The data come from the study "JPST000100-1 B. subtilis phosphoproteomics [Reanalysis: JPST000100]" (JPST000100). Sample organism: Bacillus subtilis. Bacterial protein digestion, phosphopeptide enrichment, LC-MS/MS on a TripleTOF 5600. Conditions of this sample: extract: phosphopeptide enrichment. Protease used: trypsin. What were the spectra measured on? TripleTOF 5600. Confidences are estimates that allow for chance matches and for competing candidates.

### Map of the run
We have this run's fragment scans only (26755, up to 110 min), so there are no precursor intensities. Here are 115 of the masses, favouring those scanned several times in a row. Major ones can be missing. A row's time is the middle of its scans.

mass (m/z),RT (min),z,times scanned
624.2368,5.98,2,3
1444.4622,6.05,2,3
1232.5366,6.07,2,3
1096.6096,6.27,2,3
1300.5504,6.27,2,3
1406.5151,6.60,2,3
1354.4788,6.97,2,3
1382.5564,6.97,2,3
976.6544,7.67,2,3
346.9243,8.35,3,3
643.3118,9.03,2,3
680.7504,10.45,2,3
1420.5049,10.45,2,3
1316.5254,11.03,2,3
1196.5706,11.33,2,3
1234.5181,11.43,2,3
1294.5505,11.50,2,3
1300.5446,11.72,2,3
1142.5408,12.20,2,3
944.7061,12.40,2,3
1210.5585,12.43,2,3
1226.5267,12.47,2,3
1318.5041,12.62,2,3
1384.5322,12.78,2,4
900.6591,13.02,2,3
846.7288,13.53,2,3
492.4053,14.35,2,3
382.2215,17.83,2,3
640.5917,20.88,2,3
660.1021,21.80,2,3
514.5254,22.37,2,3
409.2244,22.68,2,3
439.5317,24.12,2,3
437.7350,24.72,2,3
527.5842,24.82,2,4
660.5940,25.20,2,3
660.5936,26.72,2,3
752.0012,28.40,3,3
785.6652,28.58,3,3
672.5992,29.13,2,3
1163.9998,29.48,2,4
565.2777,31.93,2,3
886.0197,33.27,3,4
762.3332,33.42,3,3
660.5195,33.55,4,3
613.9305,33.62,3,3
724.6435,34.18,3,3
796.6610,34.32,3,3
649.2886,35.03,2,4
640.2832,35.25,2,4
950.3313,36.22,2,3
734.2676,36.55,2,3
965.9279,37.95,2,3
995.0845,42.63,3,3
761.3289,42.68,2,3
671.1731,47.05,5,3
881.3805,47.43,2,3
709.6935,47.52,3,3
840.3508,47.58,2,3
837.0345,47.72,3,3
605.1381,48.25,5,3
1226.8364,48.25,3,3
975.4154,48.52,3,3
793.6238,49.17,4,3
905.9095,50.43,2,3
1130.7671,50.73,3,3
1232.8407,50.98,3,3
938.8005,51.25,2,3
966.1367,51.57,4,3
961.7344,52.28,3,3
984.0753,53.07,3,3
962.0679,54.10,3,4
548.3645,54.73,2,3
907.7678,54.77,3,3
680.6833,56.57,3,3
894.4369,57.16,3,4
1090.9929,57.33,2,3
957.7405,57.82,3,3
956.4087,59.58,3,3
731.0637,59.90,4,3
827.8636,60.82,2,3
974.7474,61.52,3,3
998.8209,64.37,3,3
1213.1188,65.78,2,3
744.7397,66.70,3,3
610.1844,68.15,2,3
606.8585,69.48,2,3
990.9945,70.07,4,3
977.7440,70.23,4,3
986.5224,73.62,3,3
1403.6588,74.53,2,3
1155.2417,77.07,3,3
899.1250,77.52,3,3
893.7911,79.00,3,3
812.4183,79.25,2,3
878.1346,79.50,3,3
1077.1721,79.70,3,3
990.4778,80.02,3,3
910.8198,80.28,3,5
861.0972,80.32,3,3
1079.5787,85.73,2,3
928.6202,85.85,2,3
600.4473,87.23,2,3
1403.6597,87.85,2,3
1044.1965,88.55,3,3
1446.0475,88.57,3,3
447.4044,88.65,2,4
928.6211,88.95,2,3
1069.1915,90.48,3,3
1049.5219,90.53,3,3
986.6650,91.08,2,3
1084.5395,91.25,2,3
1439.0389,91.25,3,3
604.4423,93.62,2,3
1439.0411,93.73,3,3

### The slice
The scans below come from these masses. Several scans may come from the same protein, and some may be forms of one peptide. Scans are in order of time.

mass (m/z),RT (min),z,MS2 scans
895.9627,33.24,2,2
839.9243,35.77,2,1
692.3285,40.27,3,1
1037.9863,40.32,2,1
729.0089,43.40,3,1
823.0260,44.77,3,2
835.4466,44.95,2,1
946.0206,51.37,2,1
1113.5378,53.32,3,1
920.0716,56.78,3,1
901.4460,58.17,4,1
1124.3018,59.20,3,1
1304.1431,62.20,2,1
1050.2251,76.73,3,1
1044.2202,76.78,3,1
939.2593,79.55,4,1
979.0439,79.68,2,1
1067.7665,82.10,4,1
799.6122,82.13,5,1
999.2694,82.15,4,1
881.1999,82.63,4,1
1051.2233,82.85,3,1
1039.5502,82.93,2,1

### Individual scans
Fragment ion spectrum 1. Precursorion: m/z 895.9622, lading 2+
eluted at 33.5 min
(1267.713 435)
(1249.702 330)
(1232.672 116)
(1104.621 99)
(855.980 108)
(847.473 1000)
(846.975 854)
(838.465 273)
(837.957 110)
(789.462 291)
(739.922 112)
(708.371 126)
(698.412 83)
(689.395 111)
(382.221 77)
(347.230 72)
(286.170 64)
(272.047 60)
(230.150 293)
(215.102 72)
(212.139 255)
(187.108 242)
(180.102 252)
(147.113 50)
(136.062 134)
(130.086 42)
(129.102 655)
Matched peaks:
847.473 → precursor-H3PO4^2 M+1
846.975 → precursor-H3PO4^2
129.102 → y1-H2O
1267.713 → y11
1249.702 → y11-H2O
789.462 → y7
187.108 → a2
739.922 → y13-H3PO4^2
689.395 → y12-H2O^2
1104.621 → b10-H3PO4
698.412 → y12^2
382.221 → internal-PQR
347.230 → y3
215.102 → b2
147.113 → y1
130.086 → y1-NH3
Rank 1: DVT[Phospho]KPQRPSLNQSIK (prob. 90%); or DVTKPQRPS[Phospho]LNQSIK (prob. 5%)
These differ only in where the modification sits.
Source protein: Cell division protein FtsZ (ftsZ, P17865)

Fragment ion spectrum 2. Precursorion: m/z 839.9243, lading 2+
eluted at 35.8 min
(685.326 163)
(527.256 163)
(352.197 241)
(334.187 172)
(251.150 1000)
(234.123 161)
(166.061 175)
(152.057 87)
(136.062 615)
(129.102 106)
Matched peaks:
251.150 → b2
352.197 → b3
334.187 → b3-H2O
527.256 → y5
685.326 → y7
129.102 → y1-H2O
Rank 1: LHTVSDEVLSAHEGGK (prob. 90%)
Source protein: NAD-dependent malic enzyme 1 (mleA, P54572)

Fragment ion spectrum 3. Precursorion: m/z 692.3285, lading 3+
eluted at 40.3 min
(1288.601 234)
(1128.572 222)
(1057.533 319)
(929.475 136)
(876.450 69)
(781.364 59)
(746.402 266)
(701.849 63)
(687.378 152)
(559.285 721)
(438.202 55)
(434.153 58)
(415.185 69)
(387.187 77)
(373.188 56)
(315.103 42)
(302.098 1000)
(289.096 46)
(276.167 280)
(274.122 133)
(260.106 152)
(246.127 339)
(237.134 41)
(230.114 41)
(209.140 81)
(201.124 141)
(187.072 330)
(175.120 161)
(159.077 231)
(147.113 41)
Matched peaks:
302.098 → b3
559.285 → y5
246.127 → internal-C[Carbamidomethyl]I-CO
187.072 → b2
1057.533 → y10
276.167 → y2
1288.601 → y12
159.077 → a2
1128.572 → y11
175.120 → y1
687.378 → y6
260.106 → internal-VC[Carbamidomethyl]
929.475 → y8
274.122 → internal-C[Carbamidomethyl]I
387.187 → a4
415.185 → b4
781.364 → y14^2
434.153 → internal-C[Carbamidomethyl]IC[Carbamidomethyl]
373.188 → internal-IVC[Carbamidomethyl]
289.096 → internal-C[Carbamidomethyl]AG
Rank 1: DADIVC[Carbamidomethyl]IC[Carbamidomethyl]AGANQKPGETR (prob. 99%)
Source protein: L-lactate dehydrogenase (ldh, P13714)

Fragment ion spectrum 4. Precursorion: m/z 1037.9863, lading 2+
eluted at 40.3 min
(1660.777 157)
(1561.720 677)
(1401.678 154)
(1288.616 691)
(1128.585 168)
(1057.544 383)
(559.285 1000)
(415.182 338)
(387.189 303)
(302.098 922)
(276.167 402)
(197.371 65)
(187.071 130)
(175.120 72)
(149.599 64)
Same neutral mass as scan 3, at another charge and at about the same time. Shared peaks include that scan's b3, b4, y1, y2, y5, y10, y11 and y12.
Matched peaks:
559.285 → y5
302.098 → b3
1288.616 → y12
1561.720 → y14
276.167 → y2
1057.544 → y10
415.182 → b4
387.189 → a4
1128.585 → y11
1660.777 → y15
1401.678 → y13
187.071 → b2
175.120 → y1
Rank 1: DADIVC[Carbamidomethyl]IC[Carbamidomethyl]AGANQKPGETR (prob. 99%)
Source protein: L-lactate dehydrogenase (ldh, P13714)

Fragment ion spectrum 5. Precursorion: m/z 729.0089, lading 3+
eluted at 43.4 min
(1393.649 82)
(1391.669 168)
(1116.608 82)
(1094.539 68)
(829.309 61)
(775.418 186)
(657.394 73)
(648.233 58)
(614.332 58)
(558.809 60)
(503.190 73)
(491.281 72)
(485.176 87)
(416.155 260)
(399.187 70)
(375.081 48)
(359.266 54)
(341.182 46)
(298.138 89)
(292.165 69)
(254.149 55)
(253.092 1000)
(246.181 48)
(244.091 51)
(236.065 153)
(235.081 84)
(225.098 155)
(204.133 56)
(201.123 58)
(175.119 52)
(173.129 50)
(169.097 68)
Matched peaks:
253.092 → b2
416.155 → b3
775.418 → y7
1391.669 → y13
225.098 → a2
298.138 → internal-PAE
485.176 → b4-H2O
235.081 → b2-H2O
503.190 → b4
399.187 → internal-PAET
292.165 → internal-YK
1094.539 → y10
169.097 → internal-PA
648.233 → b5-H2O
359.266 → y3
246.181 → y2
Rank 1: DHYSYKPAETSMSAEELVK (prob. 90%)
Source protein: Uncharacterized protein YjoA (yjoA, O34334)

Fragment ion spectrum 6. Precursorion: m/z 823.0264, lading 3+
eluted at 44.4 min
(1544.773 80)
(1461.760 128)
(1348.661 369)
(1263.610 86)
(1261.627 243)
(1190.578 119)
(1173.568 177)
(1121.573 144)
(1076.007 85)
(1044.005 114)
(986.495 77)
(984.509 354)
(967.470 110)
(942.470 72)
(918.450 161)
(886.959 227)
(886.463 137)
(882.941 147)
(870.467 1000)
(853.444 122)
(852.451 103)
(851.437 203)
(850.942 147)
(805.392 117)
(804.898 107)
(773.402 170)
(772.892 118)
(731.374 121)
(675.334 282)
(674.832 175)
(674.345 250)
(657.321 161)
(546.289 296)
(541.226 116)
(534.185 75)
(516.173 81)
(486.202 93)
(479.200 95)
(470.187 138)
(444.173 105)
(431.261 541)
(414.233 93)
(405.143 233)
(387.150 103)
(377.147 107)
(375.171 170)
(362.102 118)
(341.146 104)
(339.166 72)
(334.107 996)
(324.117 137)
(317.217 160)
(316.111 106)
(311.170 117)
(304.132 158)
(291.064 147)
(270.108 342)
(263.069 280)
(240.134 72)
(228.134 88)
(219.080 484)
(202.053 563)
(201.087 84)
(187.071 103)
Matched peaks:
870.467 → y8
334.107 → b3
431.261 → y4
219.080 → b2
1348.661 → y13-H3PO4
984.509 → y9
270.108 → b3-CH4SO
546.289 → y5
675.334 → y13-H3PO4^2 M+1
263.069 → internal-M[Oxidation]D
674.345 → y6
1261.627 → y12-H3PO4
405.143 → b4
674.832 → y13-H3PO4^2
375.171 → internal-AGVM[Oxidation]
918.450 → y18-H3PO4^2
657.321 → y6-NH3
317.217 → y3
304.132 → internal-GVM[Oxidation]
882.941 → y17-H3PO4^2
1121.573 → y10
470.187 → b5-CH4SO
853.444 → y8-NH3
731.374 → y14-H3PO4^2
311.170 → internal-NPV
541.226 → b6-CH4SO
377.147 → a4
804.898 → y15-H3PO4^2
316.111 → internal-DAE
341.146 → b4-CH4SO
387.150 → internal-DAEA
852.451 → y8-H2O
187.071 → internal-DA
414.233 → y4-NH3
228.134 → internal-VQ
1076.007 → y21-H3PO4^2
201.087 → internal-AE
516.173 → b5-H2O
534.185 → b5
Rank 1: AM[Oxidation]DAEAGVM[Oxidation]ISAS[Phospho]HNPVQDNGIK (prob. 85%); or AM[Oxidation]DAEAGVM[Oxidation]IS[Phospho]ASHNPVQDNGIK (prob. 15%)
These differ only in where the modification sits.
Source protein: Phosphoglucosamine mutase (glmM, O34824)

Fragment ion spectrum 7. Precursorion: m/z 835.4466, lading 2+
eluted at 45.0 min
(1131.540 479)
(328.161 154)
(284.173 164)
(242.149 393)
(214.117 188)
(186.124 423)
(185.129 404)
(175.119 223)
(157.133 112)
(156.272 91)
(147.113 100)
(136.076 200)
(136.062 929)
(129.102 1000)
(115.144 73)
Matched peaks:
129.102 → y1-H2O
1131.540 → y9
185.129 → b2
284.173 → y2
157.133 → a2
147.113 → y1
Rank 1: ALLQLAMEHEIHHK (prob. 90%)
Source protein: Uncharacterized protein YjoA (yjoA, O34334)

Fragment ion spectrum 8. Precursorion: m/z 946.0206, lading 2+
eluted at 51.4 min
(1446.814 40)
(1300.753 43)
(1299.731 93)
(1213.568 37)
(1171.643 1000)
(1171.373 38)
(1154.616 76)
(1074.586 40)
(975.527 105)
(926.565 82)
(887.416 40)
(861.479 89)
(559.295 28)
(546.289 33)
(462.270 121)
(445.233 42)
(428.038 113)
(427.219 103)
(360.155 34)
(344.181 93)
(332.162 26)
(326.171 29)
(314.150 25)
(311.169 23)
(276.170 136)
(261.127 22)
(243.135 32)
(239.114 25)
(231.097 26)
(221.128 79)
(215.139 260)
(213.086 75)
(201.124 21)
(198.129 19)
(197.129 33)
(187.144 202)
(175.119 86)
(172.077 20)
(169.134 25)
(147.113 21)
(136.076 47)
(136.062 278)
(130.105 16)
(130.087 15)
Matched peaks:
1171.643 → y12
215.139 → b2
187.144 → a2
276.170 → internal-FK
975.527 → y10
427.219 → b4-H2O
1299.731 → y13
344.181 → b3
861.479 → y9
175.119 → y1
1154.616 → y12-NH3
213.086 → internal-ET-H2O
445.233 → b4
1074.586 → y11
1446.814 → y14
197.129 → b2-H2O
243.135 → internal-LE
326.171 → b3-H2O
559.295 → b10^2
231.097 → internal-ET
311.169 → internal-PVN
201.124 → internal-SL
Rank 1: TLETFKPVNSGTLASLGR (prob. 99%)
Source protein: NADH dehydrogenase-like protein YjlD (yjlD, P80861)

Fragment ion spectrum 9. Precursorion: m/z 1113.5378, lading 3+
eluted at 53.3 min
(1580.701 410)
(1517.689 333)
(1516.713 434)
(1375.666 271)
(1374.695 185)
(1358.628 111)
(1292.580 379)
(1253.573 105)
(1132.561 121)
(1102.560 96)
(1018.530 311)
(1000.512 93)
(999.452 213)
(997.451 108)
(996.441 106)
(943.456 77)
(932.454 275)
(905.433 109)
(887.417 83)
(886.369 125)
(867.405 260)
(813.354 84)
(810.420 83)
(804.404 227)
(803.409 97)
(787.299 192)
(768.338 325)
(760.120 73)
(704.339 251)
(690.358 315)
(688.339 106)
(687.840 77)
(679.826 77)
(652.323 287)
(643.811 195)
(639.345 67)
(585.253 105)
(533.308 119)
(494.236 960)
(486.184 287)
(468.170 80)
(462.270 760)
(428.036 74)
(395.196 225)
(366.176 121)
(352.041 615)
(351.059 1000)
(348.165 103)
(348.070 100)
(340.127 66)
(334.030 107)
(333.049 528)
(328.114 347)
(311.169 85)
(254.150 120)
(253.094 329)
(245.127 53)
Matched peaks:
494.236 → b4
1580.701 → y14
328.114 → internal-PDD
253.094 → b2
768.338 → y6
690.358 → b6
1018.530 → b9
652.323 → b12^2
486.184 → internal-PDDSA
932.454 → y8-CH4SO
867.405 → y7
704.339 → y6-CH4SO
804.404 → b7
395.196 → y3
643.811 → b12-NH3^2
1374.695 → b13
366.176 → b3
1132.561 → b10
905.433 → b8
997.451 → y8 M+1
688.339 → b13^2 M+1
996.441 → y8
585.253 → internal-PDDSAV
1253.573 → y11
348.165 → b3-H2O
803.409 → y7-CH4SO
1102.560 → y10-CH4SO
1000.512 → b9-H2O
311.169 → internal-PVN
687.840 → b13^2
639.345 → internal-PVNTIN
Rank 1: HDIQPVNTINNGAIASIPDDSAVEVNC[Carbamidomethyl]VM[Oxidation]TK (prob. 99%)
Source protein: Probable 6-phospho-beta-glucosidase (licH, P46320)

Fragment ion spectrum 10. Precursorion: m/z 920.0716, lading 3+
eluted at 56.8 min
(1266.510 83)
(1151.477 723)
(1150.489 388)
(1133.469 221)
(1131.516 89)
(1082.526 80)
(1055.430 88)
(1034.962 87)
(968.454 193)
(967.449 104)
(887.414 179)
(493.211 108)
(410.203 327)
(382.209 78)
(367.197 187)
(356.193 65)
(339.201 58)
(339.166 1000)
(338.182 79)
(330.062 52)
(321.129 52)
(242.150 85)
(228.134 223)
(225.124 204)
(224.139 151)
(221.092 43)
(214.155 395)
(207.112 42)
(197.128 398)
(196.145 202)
Matched peaks: no ion series assigned
Rank 1: not identified

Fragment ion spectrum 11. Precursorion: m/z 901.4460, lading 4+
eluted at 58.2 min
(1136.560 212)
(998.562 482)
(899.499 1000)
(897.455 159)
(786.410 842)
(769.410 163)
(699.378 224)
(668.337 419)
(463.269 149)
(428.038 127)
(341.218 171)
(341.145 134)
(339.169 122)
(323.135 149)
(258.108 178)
Matched peaks:
899.499 → y8
786.410 → y7
998.562 → y9
699.378 → y6
258.108 → b2
341.218 → y3
341.145 → b3-H2O
Rank 1: EQTQEEFFHTFNTLHEESKQIVISSDRPPK as its M+1 isotope (prob. 55%)
Source protein: Chromosomal replication initiator protein DnaA (dnaA, P05648), if the peptide is right

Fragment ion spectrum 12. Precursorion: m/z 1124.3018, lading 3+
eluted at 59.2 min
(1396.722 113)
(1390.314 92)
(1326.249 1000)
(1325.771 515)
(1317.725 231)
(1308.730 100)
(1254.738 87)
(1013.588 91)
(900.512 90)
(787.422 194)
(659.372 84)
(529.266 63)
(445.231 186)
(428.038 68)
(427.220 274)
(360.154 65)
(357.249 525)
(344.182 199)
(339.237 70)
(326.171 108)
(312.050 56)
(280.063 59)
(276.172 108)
Matched peaks:
357.249 → y3
427.220 → b4-H2O
344.182 → b3
787.422 → y8
445.231 → b4
276.172 → internal-FK
326.171 → b3-H2O
1013.588 → y10
900.512 → y9
1254.738 → y13
659.372 → y6
339.237 → y3-H2O
360.154 → internal-NSGT
Rank 1: TLETFKPVNSGTLASLGRKDAVAIIGANSTPLK as its M+1 isotope (prob. 65%); or TLETFKPVN[Deamidated]SGTLASLGRKDAVAIIGANSTPLK (prob. 25%)
A deamidated peptide is hard to tell from a heavier isotope of the unmodified one.
Source protein: NADH dehydrogenase-like protein YjlD (yjlD, P80861)

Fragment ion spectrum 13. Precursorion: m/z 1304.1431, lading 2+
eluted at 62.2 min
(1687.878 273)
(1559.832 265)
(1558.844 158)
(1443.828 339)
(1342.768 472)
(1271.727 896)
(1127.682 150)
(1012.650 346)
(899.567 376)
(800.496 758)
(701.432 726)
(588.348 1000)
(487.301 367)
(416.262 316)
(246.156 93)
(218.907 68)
Matched peaks: no ion series assigned
Rank 1: unassigned

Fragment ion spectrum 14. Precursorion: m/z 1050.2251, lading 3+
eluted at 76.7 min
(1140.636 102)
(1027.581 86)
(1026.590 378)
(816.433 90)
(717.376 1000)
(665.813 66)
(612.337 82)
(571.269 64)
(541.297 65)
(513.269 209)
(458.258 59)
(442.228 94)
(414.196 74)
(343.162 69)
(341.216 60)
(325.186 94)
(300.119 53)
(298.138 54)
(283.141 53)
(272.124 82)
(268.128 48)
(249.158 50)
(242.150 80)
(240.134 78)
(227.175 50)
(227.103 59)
Matched peaks:
717.376 → y7
1026.590 → y10
513.269 → b6
1140.636 → y11
325.186 → internal-INP
442.228 → b5
816.433 → y8
612.337 → b7
272.124 → internal-AAE
242.150 → b3
343.162 → internal-AAEA
571.269 → internal-PSDTVA
300.119 → internal-PSD
227.175 → internal-LL
Rank 1: VAAEAAVTGDYQTALLAM[Oxidation]TINPLVPSDTVAK as its M+2 isotope (prob. 85%)
Source protein: Probable 6-phospho-beta-glucosidase (licH, P46320)

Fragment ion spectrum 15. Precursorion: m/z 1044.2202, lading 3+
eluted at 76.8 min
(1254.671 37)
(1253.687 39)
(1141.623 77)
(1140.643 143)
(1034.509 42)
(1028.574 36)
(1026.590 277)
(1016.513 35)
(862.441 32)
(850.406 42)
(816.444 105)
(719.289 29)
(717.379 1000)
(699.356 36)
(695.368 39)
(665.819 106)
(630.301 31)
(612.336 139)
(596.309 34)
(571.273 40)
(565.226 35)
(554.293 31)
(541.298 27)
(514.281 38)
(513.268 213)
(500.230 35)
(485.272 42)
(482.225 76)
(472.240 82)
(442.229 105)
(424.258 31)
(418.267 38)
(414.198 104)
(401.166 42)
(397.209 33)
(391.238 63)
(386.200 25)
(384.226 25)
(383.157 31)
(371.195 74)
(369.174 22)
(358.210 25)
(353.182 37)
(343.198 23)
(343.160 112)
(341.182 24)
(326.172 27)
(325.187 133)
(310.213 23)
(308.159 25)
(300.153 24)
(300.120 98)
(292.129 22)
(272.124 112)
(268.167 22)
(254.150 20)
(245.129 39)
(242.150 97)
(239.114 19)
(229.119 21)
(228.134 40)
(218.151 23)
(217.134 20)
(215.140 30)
Matched peaks:
717.379 → y7
1026.590 → y10
513.268 → b6
1140.643 → y11
612.336 → b7
325.187 → internal-INP
272.124 → internal-AAE
343.160 → internal-AAEA
442.229 → b5
816.444 → y8
300.120 → internal-PSD
242.150 → b3
371.195 → b4
485.272 → a6
401.166 → internal-PSDT
571.273 → internal-PSDTVA
228.134 → internal-IN
695.368 → b8-H2O
418.267 → y4
353.182 → b4-H2O
699.356 → y7-H2O
424.258 → internal-NPLV
215.140 → internal-TI
218.151 → y2
310.213 → internal-PLV
343.198 → a4
292.129 → internal-YQ
Rank 1: VAAEAAVTGDYQTALLAMTINPLVPSDTVAK (prob. 90%)
Source protein: Probable 6-phospho-beta-glucosidase (licH, P46320)

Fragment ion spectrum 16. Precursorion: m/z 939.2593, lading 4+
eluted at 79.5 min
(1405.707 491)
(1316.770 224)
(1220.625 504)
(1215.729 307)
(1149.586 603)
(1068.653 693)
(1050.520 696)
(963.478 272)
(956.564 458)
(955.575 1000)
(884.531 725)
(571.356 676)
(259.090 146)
Matched peaks:
955.575 → y9
884.531 → y8
1068.653 → y10
571.356 → y5
1215.729 → y11
1316.770 → y12
Rank 1: IVINMGVGDAVQNAKAIDSAVEELTFIAGQKPVVTR (prob. 60%)
Source protein: Large ribosomal subunit protein uL5 (rplE, P12877), if the peptide is right
Probable co-eluting peptide: TLEEGQAVSFEIVEGNR/2 at m/z 939.47, with y9 1050.520, y10 1149.586, y11 1220.625, y13 1405.707

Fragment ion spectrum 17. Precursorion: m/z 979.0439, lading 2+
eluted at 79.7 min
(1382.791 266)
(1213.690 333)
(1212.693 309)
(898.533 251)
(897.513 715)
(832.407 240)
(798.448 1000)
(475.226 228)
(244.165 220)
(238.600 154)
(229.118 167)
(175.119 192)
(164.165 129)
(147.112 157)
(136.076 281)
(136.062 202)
Matched peaks:
798.448 → y8
897.513 → y9
1213.690 → y12 M+1
1212.693 → y12
1382.791 → y14
475.226 → y5
175.119 → y1
229.118 → b2
Rank 1: DLFQAGLTTIVPIIGGGER (prob. 90%)
Source protein: Global transcriptional regulator CodY (codY, P39779)

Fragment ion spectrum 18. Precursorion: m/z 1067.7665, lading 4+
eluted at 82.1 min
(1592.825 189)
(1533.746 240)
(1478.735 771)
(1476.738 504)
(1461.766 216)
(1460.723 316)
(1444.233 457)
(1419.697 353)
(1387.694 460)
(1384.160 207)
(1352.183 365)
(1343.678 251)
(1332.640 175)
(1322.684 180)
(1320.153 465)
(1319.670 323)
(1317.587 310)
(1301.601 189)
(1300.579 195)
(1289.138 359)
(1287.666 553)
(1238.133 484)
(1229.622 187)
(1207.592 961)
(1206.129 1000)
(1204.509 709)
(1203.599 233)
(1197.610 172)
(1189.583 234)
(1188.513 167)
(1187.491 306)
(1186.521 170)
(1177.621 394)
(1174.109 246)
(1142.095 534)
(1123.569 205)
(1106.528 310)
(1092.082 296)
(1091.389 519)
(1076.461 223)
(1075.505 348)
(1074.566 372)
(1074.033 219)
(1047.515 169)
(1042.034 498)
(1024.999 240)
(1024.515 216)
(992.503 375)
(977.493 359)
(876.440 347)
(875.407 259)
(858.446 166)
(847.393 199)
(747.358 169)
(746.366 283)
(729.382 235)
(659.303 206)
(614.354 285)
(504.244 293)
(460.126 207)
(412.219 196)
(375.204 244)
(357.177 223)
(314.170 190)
Matched peaks:
1206.129 → y22-CH4SO^2
1204.509 → b10
1287.666 → y23-CH4SO^2
1142.095 → y20-CH4SO^2
1042.034 → y18-CH4SO^2
1238.133 → y22^2
1387.694 → y25-CH4SO^2
992.503 → y17-CH4SO^2
1352.183 → y24-CH4SO^2
1419.697 → y25^2
1075.505 → y9
1319.670 → y23^2
1317.587 → b11
1187.491 → b10-NH3
504.244 → y4
746.366 → y6
875.407 → y7
1174.109 → y20^2
375.204 → y3
1203.599 → y10
357.177 → b3
1074.033 → y18^2
1024.515 → y17^2
1384.160 → y24^2
1123.569 → y19^2
1300.579 → b11-NH3
314.170 → internal-LAE
1229.622 → y22-NH3^2
1332.640 → y11
1186.521 → b10-H2O
Rank 1: LQDQFNDDDLILAEYGATVVGM[Oxidation]EILREKAEEIEEEAR (prob. 99%)
Source protein: Global transcriptional regulator CodY (codY, P39779)

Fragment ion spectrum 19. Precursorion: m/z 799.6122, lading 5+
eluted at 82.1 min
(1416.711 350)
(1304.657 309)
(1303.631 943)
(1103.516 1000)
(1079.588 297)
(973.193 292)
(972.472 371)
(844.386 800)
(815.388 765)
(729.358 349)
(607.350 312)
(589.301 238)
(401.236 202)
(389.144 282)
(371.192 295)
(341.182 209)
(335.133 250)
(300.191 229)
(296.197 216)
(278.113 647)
Matched peaks:
1103.516 → y9
1303.631 → y11
844.386 → y7
815.388 → b9
278.113 → internal-YN
972.472 → y8
1416.711 → y12
729.358 → y6
371.192 → internal-IEQ
335.133 → internal-NGY
300.191 → b3
401.236 → b4
Rank 1: SLVTDGANGYVIEQYNIEKLGQAIISLMKDESTHQK as its M+1 isotope (prob. 70%); or SLVTDGAN[Deamidated]GYVIEQYNIEKLGQAIISLMKDESTHQK (prob. 10%); or SLVTDGANGYVIEQYN[Deamidated]IEKLGQAIISLMKDESTHQK (prob. 5%)
A deamidated peptide is hard to tell from a heavier isotope of the unmodified one.
Source protein: Poly(glycerol-phosphate) alpha-glucosyltransferase (tagE, P13484)

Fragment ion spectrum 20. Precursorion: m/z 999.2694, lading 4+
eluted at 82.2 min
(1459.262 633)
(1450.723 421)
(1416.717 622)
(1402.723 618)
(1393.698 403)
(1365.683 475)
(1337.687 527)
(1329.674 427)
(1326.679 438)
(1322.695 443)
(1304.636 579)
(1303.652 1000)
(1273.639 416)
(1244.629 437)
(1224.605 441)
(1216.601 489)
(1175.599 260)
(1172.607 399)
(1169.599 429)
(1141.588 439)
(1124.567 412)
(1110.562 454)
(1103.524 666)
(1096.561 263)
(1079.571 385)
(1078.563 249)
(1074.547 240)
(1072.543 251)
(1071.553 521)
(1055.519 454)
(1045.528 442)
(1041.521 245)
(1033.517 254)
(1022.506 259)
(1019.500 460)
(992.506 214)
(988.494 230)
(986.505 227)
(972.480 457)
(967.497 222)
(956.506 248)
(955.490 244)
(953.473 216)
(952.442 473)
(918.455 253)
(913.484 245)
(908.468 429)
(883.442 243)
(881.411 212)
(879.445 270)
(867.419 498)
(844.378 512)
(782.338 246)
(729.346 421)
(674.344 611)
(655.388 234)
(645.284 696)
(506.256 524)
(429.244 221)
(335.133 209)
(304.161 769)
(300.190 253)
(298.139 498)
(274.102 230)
Matched peaks:
1303.652 → y11
1103.524 → y9
1416.717 → y12
1337.687 → y23^2
844.378 → y7
1216.601 → y10
972.480 → y8
729.346 → y6
1124.567 → b21-NH3^2
1393.698 → y24-NH3^2
1172.607 → b12-H2O
300.190 → b3
1078.563 → y19^2
274.102 → internal-TDG
335.133 → internal-NGY
Rank 1: SLVTDGANGYVIEQYNIEKLGQAIISLMKDESTHQK as its M+1 isotope (prob. 60%); or SLVTDGAN[Deamidated]GYVIEQYNIEKLGQAIISLMKDESTHQK (prob. 20%); or SLVTDGANGYVIEQYN[Deamidated]IEKLGQAIISLMKDESTHQK (prob. 5%)
A deamidated peptide is hard to tell from a heavier isotope of the unmodified one.
Source protein: Poly(glycerol-phosphate) alpha-glucosyltransferase (tagE, P13484)

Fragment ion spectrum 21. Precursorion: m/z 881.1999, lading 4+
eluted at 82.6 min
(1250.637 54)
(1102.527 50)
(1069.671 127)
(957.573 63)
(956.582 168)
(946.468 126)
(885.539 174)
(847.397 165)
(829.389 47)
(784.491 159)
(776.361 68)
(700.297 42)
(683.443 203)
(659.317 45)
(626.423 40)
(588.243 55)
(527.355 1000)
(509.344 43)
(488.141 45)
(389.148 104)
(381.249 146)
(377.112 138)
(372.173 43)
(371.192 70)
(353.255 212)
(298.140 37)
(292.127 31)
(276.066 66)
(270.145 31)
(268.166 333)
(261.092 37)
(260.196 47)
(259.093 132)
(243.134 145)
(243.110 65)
Matched peaks:
527.355 → y5
268.166 → internal-PGL
683.443 → y7
885.539 → y9
956.582 → y10
847.397 → b8
784.491 → y8
381.249 → internal-PGLI
243.134 → b2
377.112 → internal-TC[Carbamidomethyl]D
259.093 → internal-EE
1069.671 → y11
946.468 → b9
389.148 → internal-C[Carbamidomethyl]DI
371.192 → b3
776.361 → b7
276.066 → internal-C[Carbamidomethyl]D
243.110 → internal-GGQ
829.389 → b8-H2O
260.196 → y2
372.173 → internal-IEE
626.423 → y6
261.092 → internal-ME
292.127 → internal-QY
Rank 1: LEQYGGQAVSSIEELMETC[Carbamidomethyl]DIVIATTGVPGLIK (prob. 90%)
Source protein: NAD-dependent malic enzyme 1 (mleA, P54572)

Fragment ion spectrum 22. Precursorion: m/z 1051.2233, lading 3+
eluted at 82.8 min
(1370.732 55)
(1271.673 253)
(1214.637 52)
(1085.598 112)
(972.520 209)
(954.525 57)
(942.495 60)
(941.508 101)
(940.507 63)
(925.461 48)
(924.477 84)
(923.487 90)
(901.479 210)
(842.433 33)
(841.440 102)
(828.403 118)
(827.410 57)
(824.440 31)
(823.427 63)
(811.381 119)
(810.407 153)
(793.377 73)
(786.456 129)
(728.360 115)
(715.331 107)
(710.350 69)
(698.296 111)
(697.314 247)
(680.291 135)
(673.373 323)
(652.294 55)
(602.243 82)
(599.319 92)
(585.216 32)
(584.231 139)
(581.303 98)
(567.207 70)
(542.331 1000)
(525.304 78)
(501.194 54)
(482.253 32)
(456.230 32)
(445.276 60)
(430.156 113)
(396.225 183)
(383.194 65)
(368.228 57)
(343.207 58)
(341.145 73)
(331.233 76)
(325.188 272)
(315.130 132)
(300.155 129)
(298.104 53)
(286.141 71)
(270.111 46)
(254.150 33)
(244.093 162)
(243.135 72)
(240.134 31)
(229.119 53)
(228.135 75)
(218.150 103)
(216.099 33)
Matched peaks:
542.331 → y5
673.373 → y6
325.188 → internal-PNL
1271.673 → y12
697.314 → b7-H2O
901.479 → y8
972.520 → y9
396.225 → internal-PNLA
244.093 → b2
810.407 → b8-H2O
584.231 → b6-H2O
315.130 → b3
300.155 → internal-GEL
786.456 → y7
811.381 → b8-NH3
828.403 → b8
430.156 → b4
1085.598 → y10
698.296 → b7-NH3
715.331 → b7
218.150 → y2
941.508 → b9
599.319 → y11-NH3^2
923.487 → b9-H2O
924.477 → b9-NH3
602.243 → b6
525.304 → y5-NH3
331.233 → y3
228.135 → internal-NL
243.135 → internal-EL
286.141 → internal-GVE
445.276 → y4
954.525 → y9-H2O
1370.732 → y13
501.194 → b5
229.119 → internal-VE
298.104 → b3-NH3
1214.637 → y11
216.099 → a2
585.216 → b6-NH3
456.230 → internal-IMPN
Rank 1: NEADATILIGGGGLTGVELVGELADIMPNLAK (prob. 99%)
Source protein: NADH dehydrogenase-like protein YjlD (yjlD, P80861)

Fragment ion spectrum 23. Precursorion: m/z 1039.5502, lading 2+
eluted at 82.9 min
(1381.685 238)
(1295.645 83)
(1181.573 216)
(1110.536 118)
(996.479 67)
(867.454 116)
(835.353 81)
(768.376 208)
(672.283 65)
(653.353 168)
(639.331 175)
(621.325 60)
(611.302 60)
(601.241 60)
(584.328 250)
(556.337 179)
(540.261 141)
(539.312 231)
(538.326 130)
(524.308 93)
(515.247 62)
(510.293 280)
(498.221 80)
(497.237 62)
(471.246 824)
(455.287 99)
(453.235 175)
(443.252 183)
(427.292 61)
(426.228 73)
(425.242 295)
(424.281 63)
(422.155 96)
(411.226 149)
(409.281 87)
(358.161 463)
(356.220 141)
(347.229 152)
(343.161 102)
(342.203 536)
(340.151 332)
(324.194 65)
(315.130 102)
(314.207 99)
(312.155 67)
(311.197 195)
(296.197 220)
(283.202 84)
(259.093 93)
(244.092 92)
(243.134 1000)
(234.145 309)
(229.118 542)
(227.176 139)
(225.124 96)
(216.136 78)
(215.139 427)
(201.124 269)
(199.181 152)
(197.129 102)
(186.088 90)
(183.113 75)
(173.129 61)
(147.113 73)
Matched peaks:
243.134 → b2
471.246 → b4
229.118 → internal-ID
342.203 → internal-IDL
358.161 → internal-EID
215.139 → a2
340.151 → internal-EID-H2O
234.145 → y2
510.293 → y4
201.124 → internal-IS
584.328 → b5
1381.685 → y12
296.197 → internal-LIS-H2O
1181.573 → y10
768.376 → y6
443.252 → a4
556.337 → a5
453.235 → b4-H2O
639.331 → y5
199.181 → internal-LI-CO
347.229 → y3
356.220 → b3
227.176 → internal-LI
1110.536 → y9
867.454 → y7
343.161 → internal-NEV
315.130 → internal-ANE
455.287 → internal-IDLI
314.207 → internal-LIS
225.124 → b2-H2O
422.155 → internal-EEY
259.093 → internal-EE
244.092 → internal-NE
186.088 → internal-AN
216.136 → y2-H2O
183.113 → internal-IS-H2O
147.113 → y1
996.479 → y8
427.292 → internal-LISI
173.129 → internal-IS-CO
621.325 → y5-H2O
Rank 1: IEIDLISIANEVEEYISK (prob. 99%)
Source protein: 4-hydroxy-3-methylbut-2-en-1-yl diphosphate synthase (flavodoxin) (ispG, P54482)

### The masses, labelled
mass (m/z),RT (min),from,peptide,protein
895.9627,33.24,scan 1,DVT[Phospho]KPQRPSLNQSIK (site uncertain),ftsZ
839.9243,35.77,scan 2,LHTVSDEVLSAHEGGK,mleA
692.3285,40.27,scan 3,DADIVC[Carbamidomethyl]IC[Carbamidomethyl]AGANQKPGETR,ldh
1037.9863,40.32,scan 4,DADIVC[Carbamidomethyl]IC[Carbamidomethyl]AGANQKPGETR,ldh
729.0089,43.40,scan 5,DHYSYKPAETSMSAEELVK,yjoA
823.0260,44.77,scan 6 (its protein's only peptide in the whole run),AM[Oxidation]DAEAGVM[Oxidation]ISAS[Phospho]HNPVQDNGIK (site uncertain),glmM (rests on one peptide)
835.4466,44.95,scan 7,ALLQLAMEHEIHHK,yjoA
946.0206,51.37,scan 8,TLETFKPVNSGTLASLGR,yjlD
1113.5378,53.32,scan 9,HDIQPVNTINNGAIASIPDDSAVEVNC[Carbamidomethyl]VM[Oxidation]TK,licH
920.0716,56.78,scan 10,unlabelled,-
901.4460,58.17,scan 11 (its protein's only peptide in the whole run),EQTQEEFFHTFNTLHEESKQIVISSDRPPK as its M+1 isotope (uncertain),"dnaA, if the peptide is right (rests on one peptide)"
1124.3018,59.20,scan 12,TLETFKPVNSGTLASLGRKDAVAIIGANSTPLK as its M+1 isotope (uncertain),yjlD
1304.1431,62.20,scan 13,unlabelled,-
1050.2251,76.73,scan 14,VAAEAAVTGDYQTALLAM[Oxidation]TINPLVPSDTVAK as its M+2 isotope,licH
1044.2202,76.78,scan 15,VAAEAAVTGDYQTALLAMTINPLVPSDTVAK,licH
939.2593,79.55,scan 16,IVINMGVGDAVQNAKAIDSAVEELTFIAGQKPVVTR (uncertain),"rplE, if the peptide is right"
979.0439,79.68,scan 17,DLFQAGLTTIVPIIGGGER,codY
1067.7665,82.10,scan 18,LQDQFNDDDLILAEYGATVVGM[Oxidation]EILREKAEEIEEEAR,codY
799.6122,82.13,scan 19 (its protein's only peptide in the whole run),SLVTDGANGYVIEQYNIEKLGQAIISLMKDESTHQK as its M+1 isotope (uncertain),tagE (rests on one peptide)
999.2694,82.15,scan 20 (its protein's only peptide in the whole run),SLVTDGANGYVIEQYNIEKLGQAIISLMKDESTHQK as its M+1 isotope (uncertain),tagE (rests on one peptide)
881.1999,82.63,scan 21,LEQYGGQAVSSIEELMETC[Carbamidomethyl]DIVIATTGVPGLIK,mleA
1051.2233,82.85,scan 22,NEADATILIGGGGLTGVELVGELADIMPNLAK,yjlD
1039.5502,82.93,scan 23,IEIDLISIANEVEEYISK,ispG

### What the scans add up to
- Scans 2 and 21: 2 peptides of NAD-dependent malic enzyme 1 (mleA, P54572). These scans cover residues 78-93 and 300-332 of its 439 residues.
- Scans 5 and 7: 2 peptides of Uncharacterized protein YjoA (yjoA, O34334). These scans cover residues 28-46 and 119-132 of its 154 residues.
- Scans 8, 12 and 22: 3 peptides of NADH dehydrogenase-like protein YjlD (yjlD, P80861). These scans cover residues 151-182 and 333-365 of its 392 residues.
- Scans 9, 14 and 15: 2 peptides of Probable 6-phospho-beta-glucosidase (licH, P46320). These scans cover residues 331-361 and 389-419 of its 442 residues.
- Scans 17 and 18: 2 peptides of Global transcriptional regulator CodY (codY, P39779). These scans cover residues 104-122 and 131-167 of its 259 residues.